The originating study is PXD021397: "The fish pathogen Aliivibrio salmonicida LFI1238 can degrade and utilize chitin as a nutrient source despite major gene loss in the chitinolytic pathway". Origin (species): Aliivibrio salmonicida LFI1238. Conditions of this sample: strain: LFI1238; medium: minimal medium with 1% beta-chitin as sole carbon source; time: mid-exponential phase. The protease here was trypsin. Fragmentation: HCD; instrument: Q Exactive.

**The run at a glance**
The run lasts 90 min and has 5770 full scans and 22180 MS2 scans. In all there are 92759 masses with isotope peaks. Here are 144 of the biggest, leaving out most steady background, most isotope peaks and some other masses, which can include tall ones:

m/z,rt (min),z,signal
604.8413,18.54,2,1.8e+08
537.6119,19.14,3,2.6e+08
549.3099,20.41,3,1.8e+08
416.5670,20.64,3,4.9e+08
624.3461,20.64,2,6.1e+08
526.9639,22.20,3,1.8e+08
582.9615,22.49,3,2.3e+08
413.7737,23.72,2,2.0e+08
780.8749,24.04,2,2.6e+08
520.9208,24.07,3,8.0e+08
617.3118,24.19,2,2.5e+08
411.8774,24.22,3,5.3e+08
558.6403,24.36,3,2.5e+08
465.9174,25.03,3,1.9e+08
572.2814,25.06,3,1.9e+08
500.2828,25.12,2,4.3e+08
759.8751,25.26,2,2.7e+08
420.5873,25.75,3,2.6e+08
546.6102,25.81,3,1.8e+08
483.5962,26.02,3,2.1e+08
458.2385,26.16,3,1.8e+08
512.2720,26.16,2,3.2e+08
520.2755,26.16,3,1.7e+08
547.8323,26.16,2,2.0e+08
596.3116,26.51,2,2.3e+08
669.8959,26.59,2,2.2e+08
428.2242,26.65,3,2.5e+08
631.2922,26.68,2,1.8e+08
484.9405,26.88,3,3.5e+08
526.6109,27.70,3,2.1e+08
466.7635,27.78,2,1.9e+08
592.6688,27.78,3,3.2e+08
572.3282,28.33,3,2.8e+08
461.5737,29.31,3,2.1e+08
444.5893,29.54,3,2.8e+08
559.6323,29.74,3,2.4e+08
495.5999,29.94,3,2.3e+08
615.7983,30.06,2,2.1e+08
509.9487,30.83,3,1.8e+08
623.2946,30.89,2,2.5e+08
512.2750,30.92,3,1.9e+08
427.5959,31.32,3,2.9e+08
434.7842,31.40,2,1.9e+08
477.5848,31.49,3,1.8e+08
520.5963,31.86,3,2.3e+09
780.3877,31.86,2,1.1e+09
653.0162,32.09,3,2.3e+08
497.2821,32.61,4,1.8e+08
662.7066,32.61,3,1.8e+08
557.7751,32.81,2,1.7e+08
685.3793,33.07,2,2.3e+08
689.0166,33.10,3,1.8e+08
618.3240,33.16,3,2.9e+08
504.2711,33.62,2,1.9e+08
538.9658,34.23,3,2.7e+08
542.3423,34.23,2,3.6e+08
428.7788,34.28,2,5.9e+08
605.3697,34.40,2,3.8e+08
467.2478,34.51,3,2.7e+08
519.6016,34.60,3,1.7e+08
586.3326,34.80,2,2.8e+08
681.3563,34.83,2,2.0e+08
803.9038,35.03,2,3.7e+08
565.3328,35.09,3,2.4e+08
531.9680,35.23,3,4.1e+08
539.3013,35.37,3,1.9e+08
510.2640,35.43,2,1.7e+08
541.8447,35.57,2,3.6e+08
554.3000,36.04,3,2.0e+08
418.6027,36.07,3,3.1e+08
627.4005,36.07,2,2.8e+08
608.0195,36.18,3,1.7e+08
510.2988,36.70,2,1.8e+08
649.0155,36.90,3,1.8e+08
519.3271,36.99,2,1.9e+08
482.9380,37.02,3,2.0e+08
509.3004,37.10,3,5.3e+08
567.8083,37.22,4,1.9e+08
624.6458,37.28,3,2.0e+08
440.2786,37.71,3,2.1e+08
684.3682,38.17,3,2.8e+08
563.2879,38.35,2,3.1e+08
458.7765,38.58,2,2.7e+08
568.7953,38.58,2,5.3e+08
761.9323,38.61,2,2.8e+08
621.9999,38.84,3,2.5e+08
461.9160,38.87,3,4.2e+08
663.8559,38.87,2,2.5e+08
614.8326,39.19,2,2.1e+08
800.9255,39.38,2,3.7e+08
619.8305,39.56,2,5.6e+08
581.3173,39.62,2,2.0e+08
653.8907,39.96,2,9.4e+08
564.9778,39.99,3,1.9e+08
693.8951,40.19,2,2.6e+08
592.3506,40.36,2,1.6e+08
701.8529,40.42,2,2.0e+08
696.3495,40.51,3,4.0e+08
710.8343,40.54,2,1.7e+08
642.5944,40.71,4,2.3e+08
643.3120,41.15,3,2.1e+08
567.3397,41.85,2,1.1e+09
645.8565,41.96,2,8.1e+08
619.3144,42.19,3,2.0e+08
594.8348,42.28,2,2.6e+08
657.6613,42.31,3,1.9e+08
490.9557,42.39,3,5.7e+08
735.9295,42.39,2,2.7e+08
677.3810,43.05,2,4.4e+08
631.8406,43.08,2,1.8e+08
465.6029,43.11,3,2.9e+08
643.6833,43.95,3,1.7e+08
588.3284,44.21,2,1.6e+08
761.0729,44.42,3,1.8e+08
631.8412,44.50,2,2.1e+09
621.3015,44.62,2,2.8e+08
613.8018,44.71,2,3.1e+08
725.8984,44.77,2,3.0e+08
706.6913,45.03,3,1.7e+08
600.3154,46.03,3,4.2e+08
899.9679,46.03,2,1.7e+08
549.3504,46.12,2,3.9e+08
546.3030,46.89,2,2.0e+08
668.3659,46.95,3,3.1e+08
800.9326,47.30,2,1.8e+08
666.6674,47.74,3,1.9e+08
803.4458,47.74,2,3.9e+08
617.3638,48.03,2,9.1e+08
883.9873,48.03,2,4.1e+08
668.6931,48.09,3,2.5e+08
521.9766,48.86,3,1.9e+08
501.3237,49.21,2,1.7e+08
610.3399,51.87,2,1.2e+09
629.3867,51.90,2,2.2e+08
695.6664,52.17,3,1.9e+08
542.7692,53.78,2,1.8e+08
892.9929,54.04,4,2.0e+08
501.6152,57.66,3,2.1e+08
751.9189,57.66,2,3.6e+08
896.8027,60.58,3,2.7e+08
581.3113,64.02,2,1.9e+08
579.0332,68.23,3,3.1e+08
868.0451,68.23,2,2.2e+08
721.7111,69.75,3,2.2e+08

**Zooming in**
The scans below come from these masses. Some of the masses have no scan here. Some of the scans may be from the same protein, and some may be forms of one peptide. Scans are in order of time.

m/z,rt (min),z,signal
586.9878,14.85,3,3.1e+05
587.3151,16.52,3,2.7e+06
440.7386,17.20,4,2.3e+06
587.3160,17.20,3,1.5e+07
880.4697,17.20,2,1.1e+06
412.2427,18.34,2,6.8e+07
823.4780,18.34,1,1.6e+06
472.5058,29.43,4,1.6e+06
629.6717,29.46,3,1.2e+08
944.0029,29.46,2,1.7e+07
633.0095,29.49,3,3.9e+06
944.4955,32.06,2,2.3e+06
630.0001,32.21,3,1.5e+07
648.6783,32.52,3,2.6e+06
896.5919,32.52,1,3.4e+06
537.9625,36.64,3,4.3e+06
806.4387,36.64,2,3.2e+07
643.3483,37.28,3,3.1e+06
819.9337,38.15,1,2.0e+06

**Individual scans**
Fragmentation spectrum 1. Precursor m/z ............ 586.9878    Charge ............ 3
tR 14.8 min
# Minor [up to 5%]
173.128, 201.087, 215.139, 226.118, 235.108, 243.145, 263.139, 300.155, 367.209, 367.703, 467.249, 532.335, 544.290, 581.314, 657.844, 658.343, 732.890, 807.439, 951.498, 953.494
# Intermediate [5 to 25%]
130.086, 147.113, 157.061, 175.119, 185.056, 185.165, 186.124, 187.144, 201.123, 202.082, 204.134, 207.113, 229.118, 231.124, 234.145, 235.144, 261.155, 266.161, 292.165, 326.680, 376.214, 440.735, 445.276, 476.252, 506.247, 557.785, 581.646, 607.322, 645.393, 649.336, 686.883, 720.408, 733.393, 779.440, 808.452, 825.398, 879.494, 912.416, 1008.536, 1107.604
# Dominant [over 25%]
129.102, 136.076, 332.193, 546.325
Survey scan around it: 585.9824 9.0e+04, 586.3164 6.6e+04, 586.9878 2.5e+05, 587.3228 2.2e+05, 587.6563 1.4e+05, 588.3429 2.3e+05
Peptide call: SNGKHKVEAYVTIAGGK
Estimated confidence: confident
Annotated peaks:
129.102  y(1)-H2O
546.325  y(6)
332.193  y(4)
136.076  imm Y
261.155  y(3)
645.393  y(7)
147.113  y(1)
445.276  y(5)
557.785  b(10)²⁺
808.452  y(8)
201.123  internal VT
202.082  b(2)
476.252  b(9)²⁺
186.124  y(2)-H2O
130.086  y(1)-NH3
204.134  y(2)
879.494  y(9)
266.161  internal KH
229.118  internal VE
376.214  b(7)²⁺
686.883  y(13)²⁺
506.247  b(5)-H2O
1008.536  y(10)
581.646  prec-NH3³⁺ iso1
607.322  b(11)²⁺
187.144  internal TI-CO
235.144  internal YV-CO
185.056  b(2)-NH3
649.336  b(12)-NH3²⁺
1107.604  y(11)
207.113  internal AY-CO
779.440  y(15)²⁺
326.680  b(6)²⁺
440.735  b(8)²⁺
658.343  b(12)²⁺ iso1
215.139  internal TI
173.128  internal VT-CO
657.844  b(12)²⁺
243.145  y(3)-H2O
263.139  internal YV
581.314  prec-NH3³⁺
201.087  internal EA
235.108  internal AY
367.703  b(7)-NH3²⁺
300.155  internal VEA
467.249  b(9)-H2O²⁺
367.209  b(7)-H2O²⁺
951.498  b(9)

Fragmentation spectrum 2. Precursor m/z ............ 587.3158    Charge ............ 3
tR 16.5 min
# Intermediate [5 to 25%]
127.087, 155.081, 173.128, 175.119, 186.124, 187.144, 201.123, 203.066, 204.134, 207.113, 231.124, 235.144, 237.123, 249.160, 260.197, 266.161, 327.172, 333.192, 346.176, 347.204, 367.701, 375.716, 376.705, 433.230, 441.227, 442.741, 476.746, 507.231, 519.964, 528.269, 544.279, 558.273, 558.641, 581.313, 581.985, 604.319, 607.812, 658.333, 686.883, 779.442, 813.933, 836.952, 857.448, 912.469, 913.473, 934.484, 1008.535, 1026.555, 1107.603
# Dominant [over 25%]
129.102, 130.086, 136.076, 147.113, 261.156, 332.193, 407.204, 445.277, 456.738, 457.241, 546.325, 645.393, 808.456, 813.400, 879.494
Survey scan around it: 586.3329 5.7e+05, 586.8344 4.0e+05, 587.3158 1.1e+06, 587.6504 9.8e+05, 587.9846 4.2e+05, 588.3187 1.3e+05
Relative to scan 1, this peptide measures about 0.98 Da heavier. The peaks in common include scan 1's y(6), y(7), y(8), y(9), y(10), y(11), y(13)²⁺ and y(15)²⁺. Shifted by that mass, divided by the ion's charge: scan 1's b(2) to 203.066, b(6)²⁺ to 327.172, b(7)²⁺ to 376.705, b(8)²⁺ to 441.227, b(9)²⁺ to 476.746.
Peptide call: SN(deam)GKHKVEAYVTIAGGK
Estimated confidence: confident
Annotated peaks:
546.325  y(6)
129.102  y(1)-H2O
332.193  y(4)
136.076  imm Y
645.393  y(7)
261.156  y(3)
147.113  y(1)
808.456  y(8)
445.277  y(5)
130.086  y(1)-NH3
879.494  y(9)
204.134  y(2)
558.273  b(10)²⁺
1008.535  y(10)
266.161  internal KH
201.123  internal VT
476.746  b(9)²⁺
173.128  internal VT-CO
607.812  b(11)²⁺
507.231  b(5)-H2O
186.124  y(2)-H2O
686.883  y(13)²⁺
779.442  y(15)²⁺
441.227  b(8)²⁺
367.701  b(7)-H2O²⁺
327.172  b(6)²⁺
581.313  prec-H2O³⁺
376.705  b(7)²⁺
519.964  y(15)³⁺
658.333  b(12)²⁺
1107.603  y(11)
836.952  y(16)²⁺
203.066  b(2)

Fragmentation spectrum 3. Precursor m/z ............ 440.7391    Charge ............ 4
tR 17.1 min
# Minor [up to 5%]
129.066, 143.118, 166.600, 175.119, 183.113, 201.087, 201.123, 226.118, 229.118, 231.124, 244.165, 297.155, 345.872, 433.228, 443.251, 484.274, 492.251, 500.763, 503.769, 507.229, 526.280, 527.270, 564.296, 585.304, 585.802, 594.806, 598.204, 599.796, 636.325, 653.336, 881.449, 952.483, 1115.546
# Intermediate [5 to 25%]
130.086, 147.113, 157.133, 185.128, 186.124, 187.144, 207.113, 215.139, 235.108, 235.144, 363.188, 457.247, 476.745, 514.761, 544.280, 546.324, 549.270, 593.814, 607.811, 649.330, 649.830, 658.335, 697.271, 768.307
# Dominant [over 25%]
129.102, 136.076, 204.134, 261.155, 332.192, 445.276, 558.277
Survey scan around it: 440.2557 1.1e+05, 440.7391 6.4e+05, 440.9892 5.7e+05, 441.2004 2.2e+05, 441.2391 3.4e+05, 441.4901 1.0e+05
The same neutral mass as scan 2, in a different charge state. Shared peaks include scan 2's b(11)²⁺, b(12)²⁺, y(1), y(2), y(3), y(4), y(5) and y(6).
Peptide call: SN(deam)GKHKVEAYVTIAGGK
Estimated confidence: fairly confident
Annotated peaks:
332.192  y(4)
261.155  y(3)
129.102  y(1)-H2O
558.277  b(10)²⁺
204.134  y(2)
445.276  y(5)
136.076  imm Y
147.113  y(1)
187.144  internal TI-CO
546.324  y(6)
607.811  b(11)²⁺
130.086  y(1)-NH3
186.124  y(2)-H2O
649.830  b(12)-H2O²⁺ iso1
658.335  b(12)²⁺
157.133  internal IA-CO
649.330  b(12)-H2O²⁺
185.128  internal IA
549.270  b(10)-H2O²⁺
207.113  internal AY-CO
476.745  b(9)²⁺
215.139  internal TI
235.108  internal AY
201.123  internal VT
507.229  b(5)-H2O
166.600  y(4)²⁺
952.483  b(9)
229.118  internal VE
1115.546  b(10)
201.087  internal EA
183.113  internal VT-H2O
129.066  internal AG
881.449  b(8)
653.336  b(6)

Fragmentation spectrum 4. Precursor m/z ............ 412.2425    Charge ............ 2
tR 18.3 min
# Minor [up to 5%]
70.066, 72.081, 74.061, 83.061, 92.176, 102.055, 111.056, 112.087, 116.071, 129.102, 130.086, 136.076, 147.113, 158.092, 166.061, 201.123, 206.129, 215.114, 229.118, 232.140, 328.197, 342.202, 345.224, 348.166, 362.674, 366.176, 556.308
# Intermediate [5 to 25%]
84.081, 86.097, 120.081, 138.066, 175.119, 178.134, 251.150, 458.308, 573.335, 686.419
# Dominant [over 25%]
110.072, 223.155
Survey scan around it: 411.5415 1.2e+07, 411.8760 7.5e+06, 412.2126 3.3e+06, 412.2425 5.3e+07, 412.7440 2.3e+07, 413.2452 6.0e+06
Peptide call: HLDIIGR
Estimated confidence: confident
Annotated peaks:
110.072  imm H
223.155  a(2)
251.150  b(2)
573.335  y(5)
86.097  imm L/I
458.308  y(4)
686.419  y(6)
175.119  y(1)
345.224  y(3)
112.087  imm R-NH3
229.118  internal LD
348.166  b(3)-H2O
215.114  y(2)-NH3
158.092  y(1)-NH3
342.202  internal LDI
366.176  b(3)
232.140  y(2)
328.197  y(3)-NH3
201.123  internal LD-CO
556.308  y(5)-NH3

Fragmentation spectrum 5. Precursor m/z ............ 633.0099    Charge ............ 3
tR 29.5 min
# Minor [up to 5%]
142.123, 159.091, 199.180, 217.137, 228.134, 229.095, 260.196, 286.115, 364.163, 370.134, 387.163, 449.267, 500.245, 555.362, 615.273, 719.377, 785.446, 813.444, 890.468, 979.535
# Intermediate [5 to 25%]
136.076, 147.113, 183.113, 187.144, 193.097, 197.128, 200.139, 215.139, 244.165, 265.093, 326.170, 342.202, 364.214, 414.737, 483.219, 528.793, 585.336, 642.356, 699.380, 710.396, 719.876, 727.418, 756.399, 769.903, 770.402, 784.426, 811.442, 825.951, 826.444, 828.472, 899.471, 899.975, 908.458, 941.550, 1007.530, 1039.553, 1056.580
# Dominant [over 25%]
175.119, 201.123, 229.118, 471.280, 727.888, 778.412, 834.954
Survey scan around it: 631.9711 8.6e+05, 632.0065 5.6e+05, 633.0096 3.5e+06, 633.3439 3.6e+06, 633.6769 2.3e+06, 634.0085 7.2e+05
Peptide call: VEITGNNIDITPGIRER
Estimated confidence: confident
Annotated peaks:
229.118  b(2)
201.123  a(2)
778.412  y(14)²⁺
834.954  y(15)²⁺
471.280  y(8)²⁺
727.888  y(13)²⁺
175.119  y(1)
215.139  internal IT
528.793  y(9)²⁺
187.144  internal IT-CO
710.396  y(6)-NH3
941.550  y(8)
642.356  y(11)²⁺
899.975  y(16)²⁺ iso1
727.418  y(6)
364.214  y(6)²⁺
699.380  y(12)²⁺
585.336  y(10)²⁺
1039.553  y(9)-NH3
770.402  y(14)-NH3²⁺ iso1
811.442  y(7)-NH3
899.471  y(16)²⁺
769.903  y(14)-NH3²⁺
826.444  y(15)-NH3²⁺
200.139  internal NI-CO
197.128  internal IT-H2O
342.202  b(3)
1056.580  y(9)
825.951  y(15)-H2O²⁺
414.737  y(7)²⁺
828.472  y(7)
719.876  y(13)-NH3²⁺ iso1
719.377  y(13)-NH3²⁺
890.468  y(16)-H2O²⁺
387.163  internal TGNN
228.134  internal NI
286.115  internal GNN
229.095  internal NN

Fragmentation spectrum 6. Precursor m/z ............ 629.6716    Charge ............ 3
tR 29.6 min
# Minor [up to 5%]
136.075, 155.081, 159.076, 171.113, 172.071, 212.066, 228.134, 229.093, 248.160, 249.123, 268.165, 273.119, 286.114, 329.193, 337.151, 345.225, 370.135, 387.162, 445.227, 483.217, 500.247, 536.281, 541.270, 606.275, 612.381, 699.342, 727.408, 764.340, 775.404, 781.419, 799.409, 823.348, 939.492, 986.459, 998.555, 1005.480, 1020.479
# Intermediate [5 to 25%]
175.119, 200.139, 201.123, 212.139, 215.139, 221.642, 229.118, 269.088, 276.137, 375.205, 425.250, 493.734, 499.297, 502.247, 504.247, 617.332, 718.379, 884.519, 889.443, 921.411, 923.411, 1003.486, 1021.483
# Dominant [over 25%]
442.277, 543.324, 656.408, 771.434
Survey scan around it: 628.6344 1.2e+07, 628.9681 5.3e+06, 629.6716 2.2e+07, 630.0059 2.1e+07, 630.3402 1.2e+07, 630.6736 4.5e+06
Peptide call: M(ox)KVEITGNNIDITPGIR
Estimated confidence: confident
Annotated peaks:
771.434  y(7)
656.408  y(6)
442.277  y(4)
543.324  y(5)
425.250  y(4)-NH3
617.332  b(5)
175.119  y(1)
1003.486  b(9)
884.519  y(8)
276.137  b(2)
375.205  b(3)
889.443  b(8)
502.247  b(9)²⁺
212.139  b(2)-CH4SO
221.642  y(4)²⁺
504.247  b(4)
718.379  b(6)
215.139  internal IT
493.734  b(9)-NH3²⁺
200.139  internal NI-CO
229.118  internal VE
201.123  internal VE-CO
155.081  internal PG
939.492  b(9)-CH4SO
387.162  internal TGNN
775.404  b(7)
345.225  y(3)
273.119  internal TGN
229.093  internal NN
268.165  internal PGI
986.459  b(9)-NH3
998.555  y(9)
286.114  internal GNN
228.134  internal NI
159.076  internal TG
445.227  b(8)²⁺
172.071  internal GN
171.113  internal GI

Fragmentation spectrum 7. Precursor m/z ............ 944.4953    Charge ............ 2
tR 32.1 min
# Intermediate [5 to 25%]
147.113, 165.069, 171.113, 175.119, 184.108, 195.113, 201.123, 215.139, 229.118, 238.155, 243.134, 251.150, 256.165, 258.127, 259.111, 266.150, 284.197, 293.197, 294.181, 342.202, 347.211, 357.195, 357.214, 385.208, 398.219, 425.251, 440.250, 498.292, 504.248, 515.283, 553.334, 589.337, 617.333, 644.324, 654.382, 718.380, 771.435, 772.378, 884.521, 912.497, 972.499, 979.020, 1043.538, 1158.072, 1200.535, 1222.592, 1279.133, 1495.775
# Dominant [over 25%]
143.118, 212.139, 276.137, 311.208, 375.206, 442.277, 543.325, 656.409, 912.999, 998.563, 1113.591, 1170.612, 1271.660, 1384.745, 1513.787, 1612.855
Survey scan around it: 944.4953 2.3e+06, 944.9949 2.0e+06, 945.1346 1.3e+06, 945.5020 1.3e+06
Compared with scan 6, this peptide measures about 0.98 Da heavier. Recurring here: that scan's b(6), y(1), y(4), y(5), y(6), y(7), y(8) and y(9).
Peptide call: M(ox)KVEITGN(deam)NIDITPGIR
Estimated confidence: confident
Annotated peaks:
1271.660  y(12)
998.563  y(9)
276.137  b(2)
375.206  b(3)
1170.612  y(11)
656.409  y(6)
442.277  y(4)
212.139  b(2)-CH4SO
1513.787  y(14)
1384.745  y(13)
543.325  y(5)
143.118  internal GI-CO
1113.591  y(10)
311.208  b(3)-CH4SO
912.999  prec-CH4SO²⁺ iso1
1612.855  y(15)
504.248  b(4)
175.119  y(1)
171.113  internal GI
617.333  b(5)
425.251  y(4)-NH3
912.497  prec-CH4SO²⁺
771.435  y(7)
440.250  b(4)-CH4SO
229.118  internal VE
243.134  internal EI
1495.775  y(14)-H2O
215.139  internal IT
553.334  b(5)-CH4SO
884.521  y(8)
357.195  b(3)-H2O
342.202  internal VEI
718.380  b(6)
589.337  a(5)
258.127  b(2)-H2O
259.111  b(2)-NH3
201.123  internal VE-CO
357.214  internal KVE
654.382  b(6)-CH4SO
347.211  a(3)

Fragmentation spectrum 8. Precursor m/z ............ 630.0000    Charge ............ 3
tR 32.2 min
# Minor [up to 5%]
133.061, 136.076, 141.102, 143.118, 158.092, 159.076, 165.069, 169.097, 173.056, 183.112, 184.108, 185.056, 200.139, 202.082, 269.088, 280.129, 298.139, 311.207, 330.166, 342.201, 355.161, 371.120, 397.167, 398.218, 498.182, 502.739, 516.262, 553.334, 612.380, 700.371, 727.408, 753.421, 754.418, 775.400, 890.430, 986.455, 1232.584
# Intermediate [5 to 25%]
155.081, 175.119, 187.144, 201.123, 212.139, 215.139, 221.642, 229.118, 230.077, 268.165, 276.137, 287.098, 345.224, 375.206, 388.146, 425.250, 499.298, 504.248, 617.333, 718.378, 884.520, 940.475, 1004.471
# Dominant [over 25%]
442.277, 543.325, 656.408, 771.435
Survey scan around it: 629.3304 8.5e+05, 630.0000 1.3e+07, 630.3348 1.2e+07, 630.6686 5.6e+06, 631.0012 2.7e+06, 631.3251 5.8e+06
Same neutral mass as scan 7, in a different charge state and at about the same time. The peaks in common include scan 7's b(5), b(6), y(1), y(4), y(5), y(6), y(7) and y(8).
Peptide call: M(ox)KVEITGN(deam)NIDITPGIR
Estimated confidence: leaning
Could also be: M(ox)KVEITGNN(deam)IDITPGIR [doubtful]
These differ only in where the modification sits.
Annotated peaks for the first candidate:
771.435  y(7)
442.277  y(4)
656.408  y(6)
543.325  y(5)
425.250  y(4)-NH3
884.520  y(8)
175.119  y(1)
1004.471  b(9)
617.333  b(5)
230.077  internal N(deam)N
221.642  y(4)²⁺
287.098  internal GN(deam)N
276.137  b(2)
229.118  internal VE
375.206  b(3)
201.123  internal VE-CO
388.146  internal TGN(deam)N
504.248  b(4)
718.378  b(6)
215.139  internal IT
212.139  b(2)-CH4SO
155.081  internal PG
187.144  internal IT-CO
345.224  y(3)
268.165  internal PGI
940.475  b(9)-CH4SO
775.400  b(7)
553.334  b(5)-CH4SO
202.082  internal N(deam)N-CO
986.455  b(9)-H2O
330.166  internal DIT
342.201  internal VEI
173.056  internal GN(deam)
311.207  b(3)-CH4SO
159.076  internal TG
502.739  b(9)²⁺
700.371  b(6)-H2O
1232.584  b(11)
158.092  y(1)-NH3
890.430  b(8)
753.421  y(7)-H2O

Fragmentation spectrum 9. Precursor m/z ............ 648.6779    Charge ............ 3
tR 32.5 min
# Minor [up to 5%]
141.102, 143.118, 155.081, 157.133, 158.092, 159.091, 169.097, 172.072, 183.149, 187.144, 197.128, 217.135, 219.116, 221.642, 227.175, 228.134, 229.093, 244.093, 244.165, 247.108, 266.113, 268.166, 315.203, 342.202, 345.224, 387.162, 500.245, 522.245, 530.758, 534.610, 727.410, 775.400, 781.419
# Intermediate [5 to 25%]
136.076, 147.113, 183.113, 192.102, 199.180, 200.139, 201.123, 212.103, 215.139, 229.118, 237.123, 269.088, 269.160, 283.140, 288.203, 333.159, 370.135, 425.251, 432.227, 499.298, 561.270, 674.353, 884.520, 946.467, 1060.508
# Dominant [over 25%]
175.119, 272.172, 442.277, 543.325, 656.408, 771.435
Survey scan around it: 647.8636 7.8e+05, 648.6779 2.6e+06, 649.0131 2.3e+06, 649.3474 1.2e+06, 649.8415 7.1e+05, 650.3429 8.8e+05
Compared with scan 6, the neutral mass is about 57.02 Da heavier. The peaks in common include scan 6's y(1), y(3), y(4), y(4)²⁺, y(5), y(6), y(7) and y(8). Shifted by that mass: scan 6's b(2) to 333.159, b(3) to 432.227, b(4) to 561.270, b(5) to 674.353, b(6) to 775.400.
Peptide call: (cam)-M(ox)KVEITGNNIDITPGIR
Estimated confidence: tentative
Could also be: M(ox)K(cam)VEITGNNIDITPGIR [doubtful]
These differ only in where the modification sits.
Annotated peaks for the first candidate:
771.435  y(7)
656.408  y(6)
442.277  y(4)
175.119  y(1)
543.325  y(5)
425.251  y(4)-NH3
200.139  internal NI-CO
201.123  internal VE-CO
884.520  y(8)
229.118  internal VE
333.159  b(2)
288.203  y(2)
1060.508  b(9)
674.353  b(5)
215.139  internal IT
432.227  b(3)
269.160  b(2)-CH4SO
946.467  b(8)
561.270  b(4)
530.758  b(9)²⁺
221.642  y(4)²⁺
228.134  internal NI
387.162  internal TGNN
158.092  y(1)-NH3
775.400  b(6)
229.093  internal NN
522.245  b(9)-NH3²⁺
187.144  internal IT-CO
155.081  internal PG
268.166  internal PGI
342.202  internal VEI
172.072  internal GN
197.128  internal IT-H2O
345.224  y(3)

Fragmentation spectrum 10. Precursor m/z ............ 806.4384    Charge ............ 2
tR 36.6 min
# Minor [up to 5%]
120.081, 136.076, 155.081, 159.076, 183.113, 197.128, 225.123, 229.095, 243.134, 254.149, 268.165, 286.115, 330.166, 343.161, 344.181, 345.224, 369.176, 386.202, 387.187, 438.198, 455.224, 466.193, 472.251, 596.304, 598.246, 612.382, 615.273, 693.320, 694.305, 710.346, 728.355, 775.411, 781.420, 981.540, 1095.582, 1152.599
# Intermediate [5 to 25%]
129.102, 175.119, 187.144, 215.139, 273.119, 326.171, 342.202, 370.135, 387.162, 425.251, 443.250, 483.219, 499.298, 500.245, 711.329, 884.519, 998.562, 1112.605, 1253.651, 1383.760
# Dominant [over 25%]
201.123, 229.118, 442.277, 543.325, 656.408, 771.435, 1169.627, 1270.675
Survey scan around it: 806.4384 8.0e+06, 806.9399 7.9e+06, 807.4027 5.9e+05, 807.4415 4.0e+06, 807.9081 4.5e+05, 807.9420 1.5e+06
Against scan 5, the neutral mass is about 285.15 Da lighter. Recurring here: scan 5's b(2), b(3) and y(1). Shifted by that mass: scan 5's y(6) to 442.277 (y(4) here), y(7) to 543.325 (y(5) here), y(8) to 656.408 (y(6) here), y(9) to 771.435 (y(7) here).
Peptide call: VEITGNNIDITPGIR
Estimated confidence: confident
Annotated peaks:
229.118  b(2)
442.277  y(4)
771.435  y(7)
543.325  y(5)
201.123  a(2)
656.408  y(6)
1169.627  y(11)
1270.675  y(12)
884.519  y(8)
215.139  internal IT
998.562  y(9)
175.119  y(1)
425.251  y(4)-NH3
342.202  b(3)
1112.605  y(10)
326.171  internal EIT-H2O
187.144  internal IT-CO
387.162  internal TGNN
711.329  b(7)-NH3
1253.651  y(12)-NH3
1383.760  y(13)
443.250  b(4)
273.119  internal TGN
197.128  internal IT-H2O
1152.599  b(11)-H2O
728.355  b(7)
229.095  internal NN
345.224  y(3)
243.134  internal EI
159.076  internal TG
330.166  internal DIT
286.115  internal GNN
155.081  internal PG
386.202  internal ITGN
596.304  b(6)-H2O
1095.582  y(10)-NH3
981.540  y(9)-NH3
710.346  b(7)-H2O
343.161  internal NID
344.181  internal EIT
225.123  internal EI-H2O
268.165  internal PGI

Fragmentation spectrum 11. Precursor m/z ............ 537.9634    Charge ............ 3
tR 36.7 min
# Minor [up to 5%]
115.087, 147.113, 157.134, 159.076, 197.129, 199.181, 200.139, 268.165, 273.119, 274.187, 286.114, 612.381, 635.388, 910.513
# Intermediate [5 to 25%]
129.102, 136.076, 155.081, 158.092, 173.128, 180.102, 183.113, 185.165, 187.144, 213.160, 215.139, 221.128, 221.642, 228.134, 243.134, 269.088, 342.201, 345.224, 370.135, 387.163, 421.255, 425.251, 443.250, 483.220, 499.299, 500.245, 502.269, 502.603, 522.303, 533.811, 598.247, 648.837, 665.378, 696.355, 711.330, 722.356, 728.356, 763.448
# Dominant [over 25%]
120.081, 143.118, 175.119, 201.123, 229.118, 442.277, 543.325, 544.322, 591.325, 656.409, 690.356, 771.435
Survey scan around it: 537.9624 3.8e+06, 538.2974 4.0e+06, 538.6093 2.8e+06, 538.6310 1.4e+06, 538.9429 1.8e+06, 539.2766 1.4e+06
The same neutral mass as scan 10, in a different charge state and at about the same time. Shared peaks include that scan's b(4), b(7), y(1), y(3), y(4), y(5), y(6) and y(7).
Peptide call: VEITGNNIDITPGIR
Estimated confidence: confident
Annotated peaks:
771.435  y(7)
442.277  y(4)
229.118  b(2)
201.123  a(2)
175.119  y(1)
656.409  y(6)
543.325  y(5)
425.251  y(4)-NH3
215.139  internal IT
728.356  b(7)
221.642  y(4)²⁺
711.330  b(7)-NH3
387.163  internal TGNN
342.201  b(3)
443.250  b(4)
187.144  internal IT-CO
345.224  y(3)
155.081  internal PG
158.092  y(1)-NH3
243.134  internal EI
228.134  internal NI
197.129  internal IT-H2O
273.119  internal TGN
286.114  internal GNN
268.165  internal PGI
159.076  internal TG
200.139  internal NI-CO

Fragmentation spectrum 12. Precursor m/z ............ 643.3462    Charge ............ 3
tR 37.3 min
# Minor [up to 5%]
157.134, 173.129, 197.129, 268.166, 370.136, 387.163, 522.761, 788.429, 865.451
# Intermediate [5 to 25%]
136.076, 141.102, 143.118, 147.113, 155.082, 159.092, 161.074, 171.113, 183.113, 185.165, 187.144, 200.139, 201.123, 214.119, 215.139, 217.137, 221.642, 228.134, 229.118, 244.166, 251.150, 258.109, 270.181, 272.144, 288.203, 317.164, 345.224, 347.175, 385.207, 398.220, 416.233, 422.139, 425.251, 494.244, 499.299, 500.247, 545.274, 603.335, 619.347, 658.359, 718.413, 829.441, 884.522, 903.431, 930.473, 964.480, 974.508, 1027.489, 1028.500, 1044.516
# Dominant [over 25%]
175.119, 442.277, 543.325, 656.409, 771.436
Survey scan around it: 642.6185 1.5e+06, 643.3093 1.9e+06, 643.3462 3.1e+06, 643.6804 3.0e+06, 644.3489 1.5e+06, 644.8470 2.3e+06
Peptide call: (cam)-MKVEITGNNIDITPGIR
Estimated confidence: tentative
Could also be: MK(cam)VEITGNNIDITPGIR [doubtful]
These differ only in where the modification sits.
Annotated peaks for the first candidate:
771.436  y(7)
442.277  y(4)
656.409  y(6)
543.325  y(5)
175.119  y(1)
425.251  y(4)-NH3
317.164  b(2)
161.074  a(1)
288.203  y(2)
229.118  internal VE
201.123  internal VE-CO
1044.516  b(9)
200.139  internal NI-CO
215.139  internal IT
884.522  y(8)
171.113  internal GI
545.274  b(4)
398.220  b(3)-H2O
143.118  internal GI-CO
416.233  b(3)
658.359  b(5)
221.642  y(4)²⁺
155.082  internal PG
187.144  internal IT-CO
345.224  y(3)
228.134  internal NI
930.473  b(8)
1027.489  b(9)-NH3
522.761  b(9)²⁺
268.166  internal PGI
197.129  internal IT-H2O
387.163  internal TGNN

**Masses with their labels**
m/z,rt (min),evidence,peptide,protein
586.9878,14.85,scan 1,SNGKHKVEAYVTIAGGK,raiA
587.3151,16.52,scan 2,SN(deam)GKHKVEAYVTIAGGK,raiA
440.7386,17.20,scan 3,SN(deam)GKHKVEAYVTIAGGK,raiA
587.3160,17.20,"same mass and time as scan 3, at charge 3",SN(deam)GKHKVEAYVTIAGGK,raiA
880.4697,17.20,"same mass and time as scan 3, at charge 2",SN(deam)GKHKVEAYVTIAGGK,raiA
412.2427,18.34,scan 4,HLDIIGR,raiA
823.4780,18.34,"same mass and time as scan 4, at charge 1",HLDIIGR,raiA
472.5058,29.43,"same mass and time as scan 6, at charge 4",M(ox)KVEITGNNIDITPGIR,raiA
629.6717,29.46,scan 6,M(ox)KVEITGNNIDITPGIR,raiA
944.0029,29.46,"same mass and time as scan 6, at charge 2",M(ox)KVEITGNNIDITPGIR,raiA
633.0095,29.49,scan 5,VEITGNNIDITPGIRER,raiA
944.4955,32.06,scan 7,M(ox)KVEITGN(deam)NIDITPGIR,raiA
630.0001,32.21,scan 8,M(ox)KVEITGN(deam)NIDITPGIR (site uncertain),raiA
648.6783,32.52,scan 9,(cam)-M(ox)KVEITGNNIDITPGIR (uncertain),"raiA, if the peptide is right"
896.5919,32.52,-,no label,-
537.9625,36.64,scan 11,VEITGNNIDITPGIR,raiA
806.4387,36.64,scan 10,VEITGNNIDITPGIR,raiA
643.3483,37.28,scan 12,(cam)-MKVEITGNNIDITPGIR (only a guess),"raiA, if the peptide is right"
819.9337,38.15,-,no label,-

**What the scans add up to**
- Scans 1, 2, 3, 4, 5, 6, 7, 8, 10 and 11: 5 peptides of Ribosome-associated inhibitor A (raiA, B6EGD2). These scans cover residues 1-19, 32-38 and 46-62 of its 120 residues. Scans 9 and 12 may belong here too.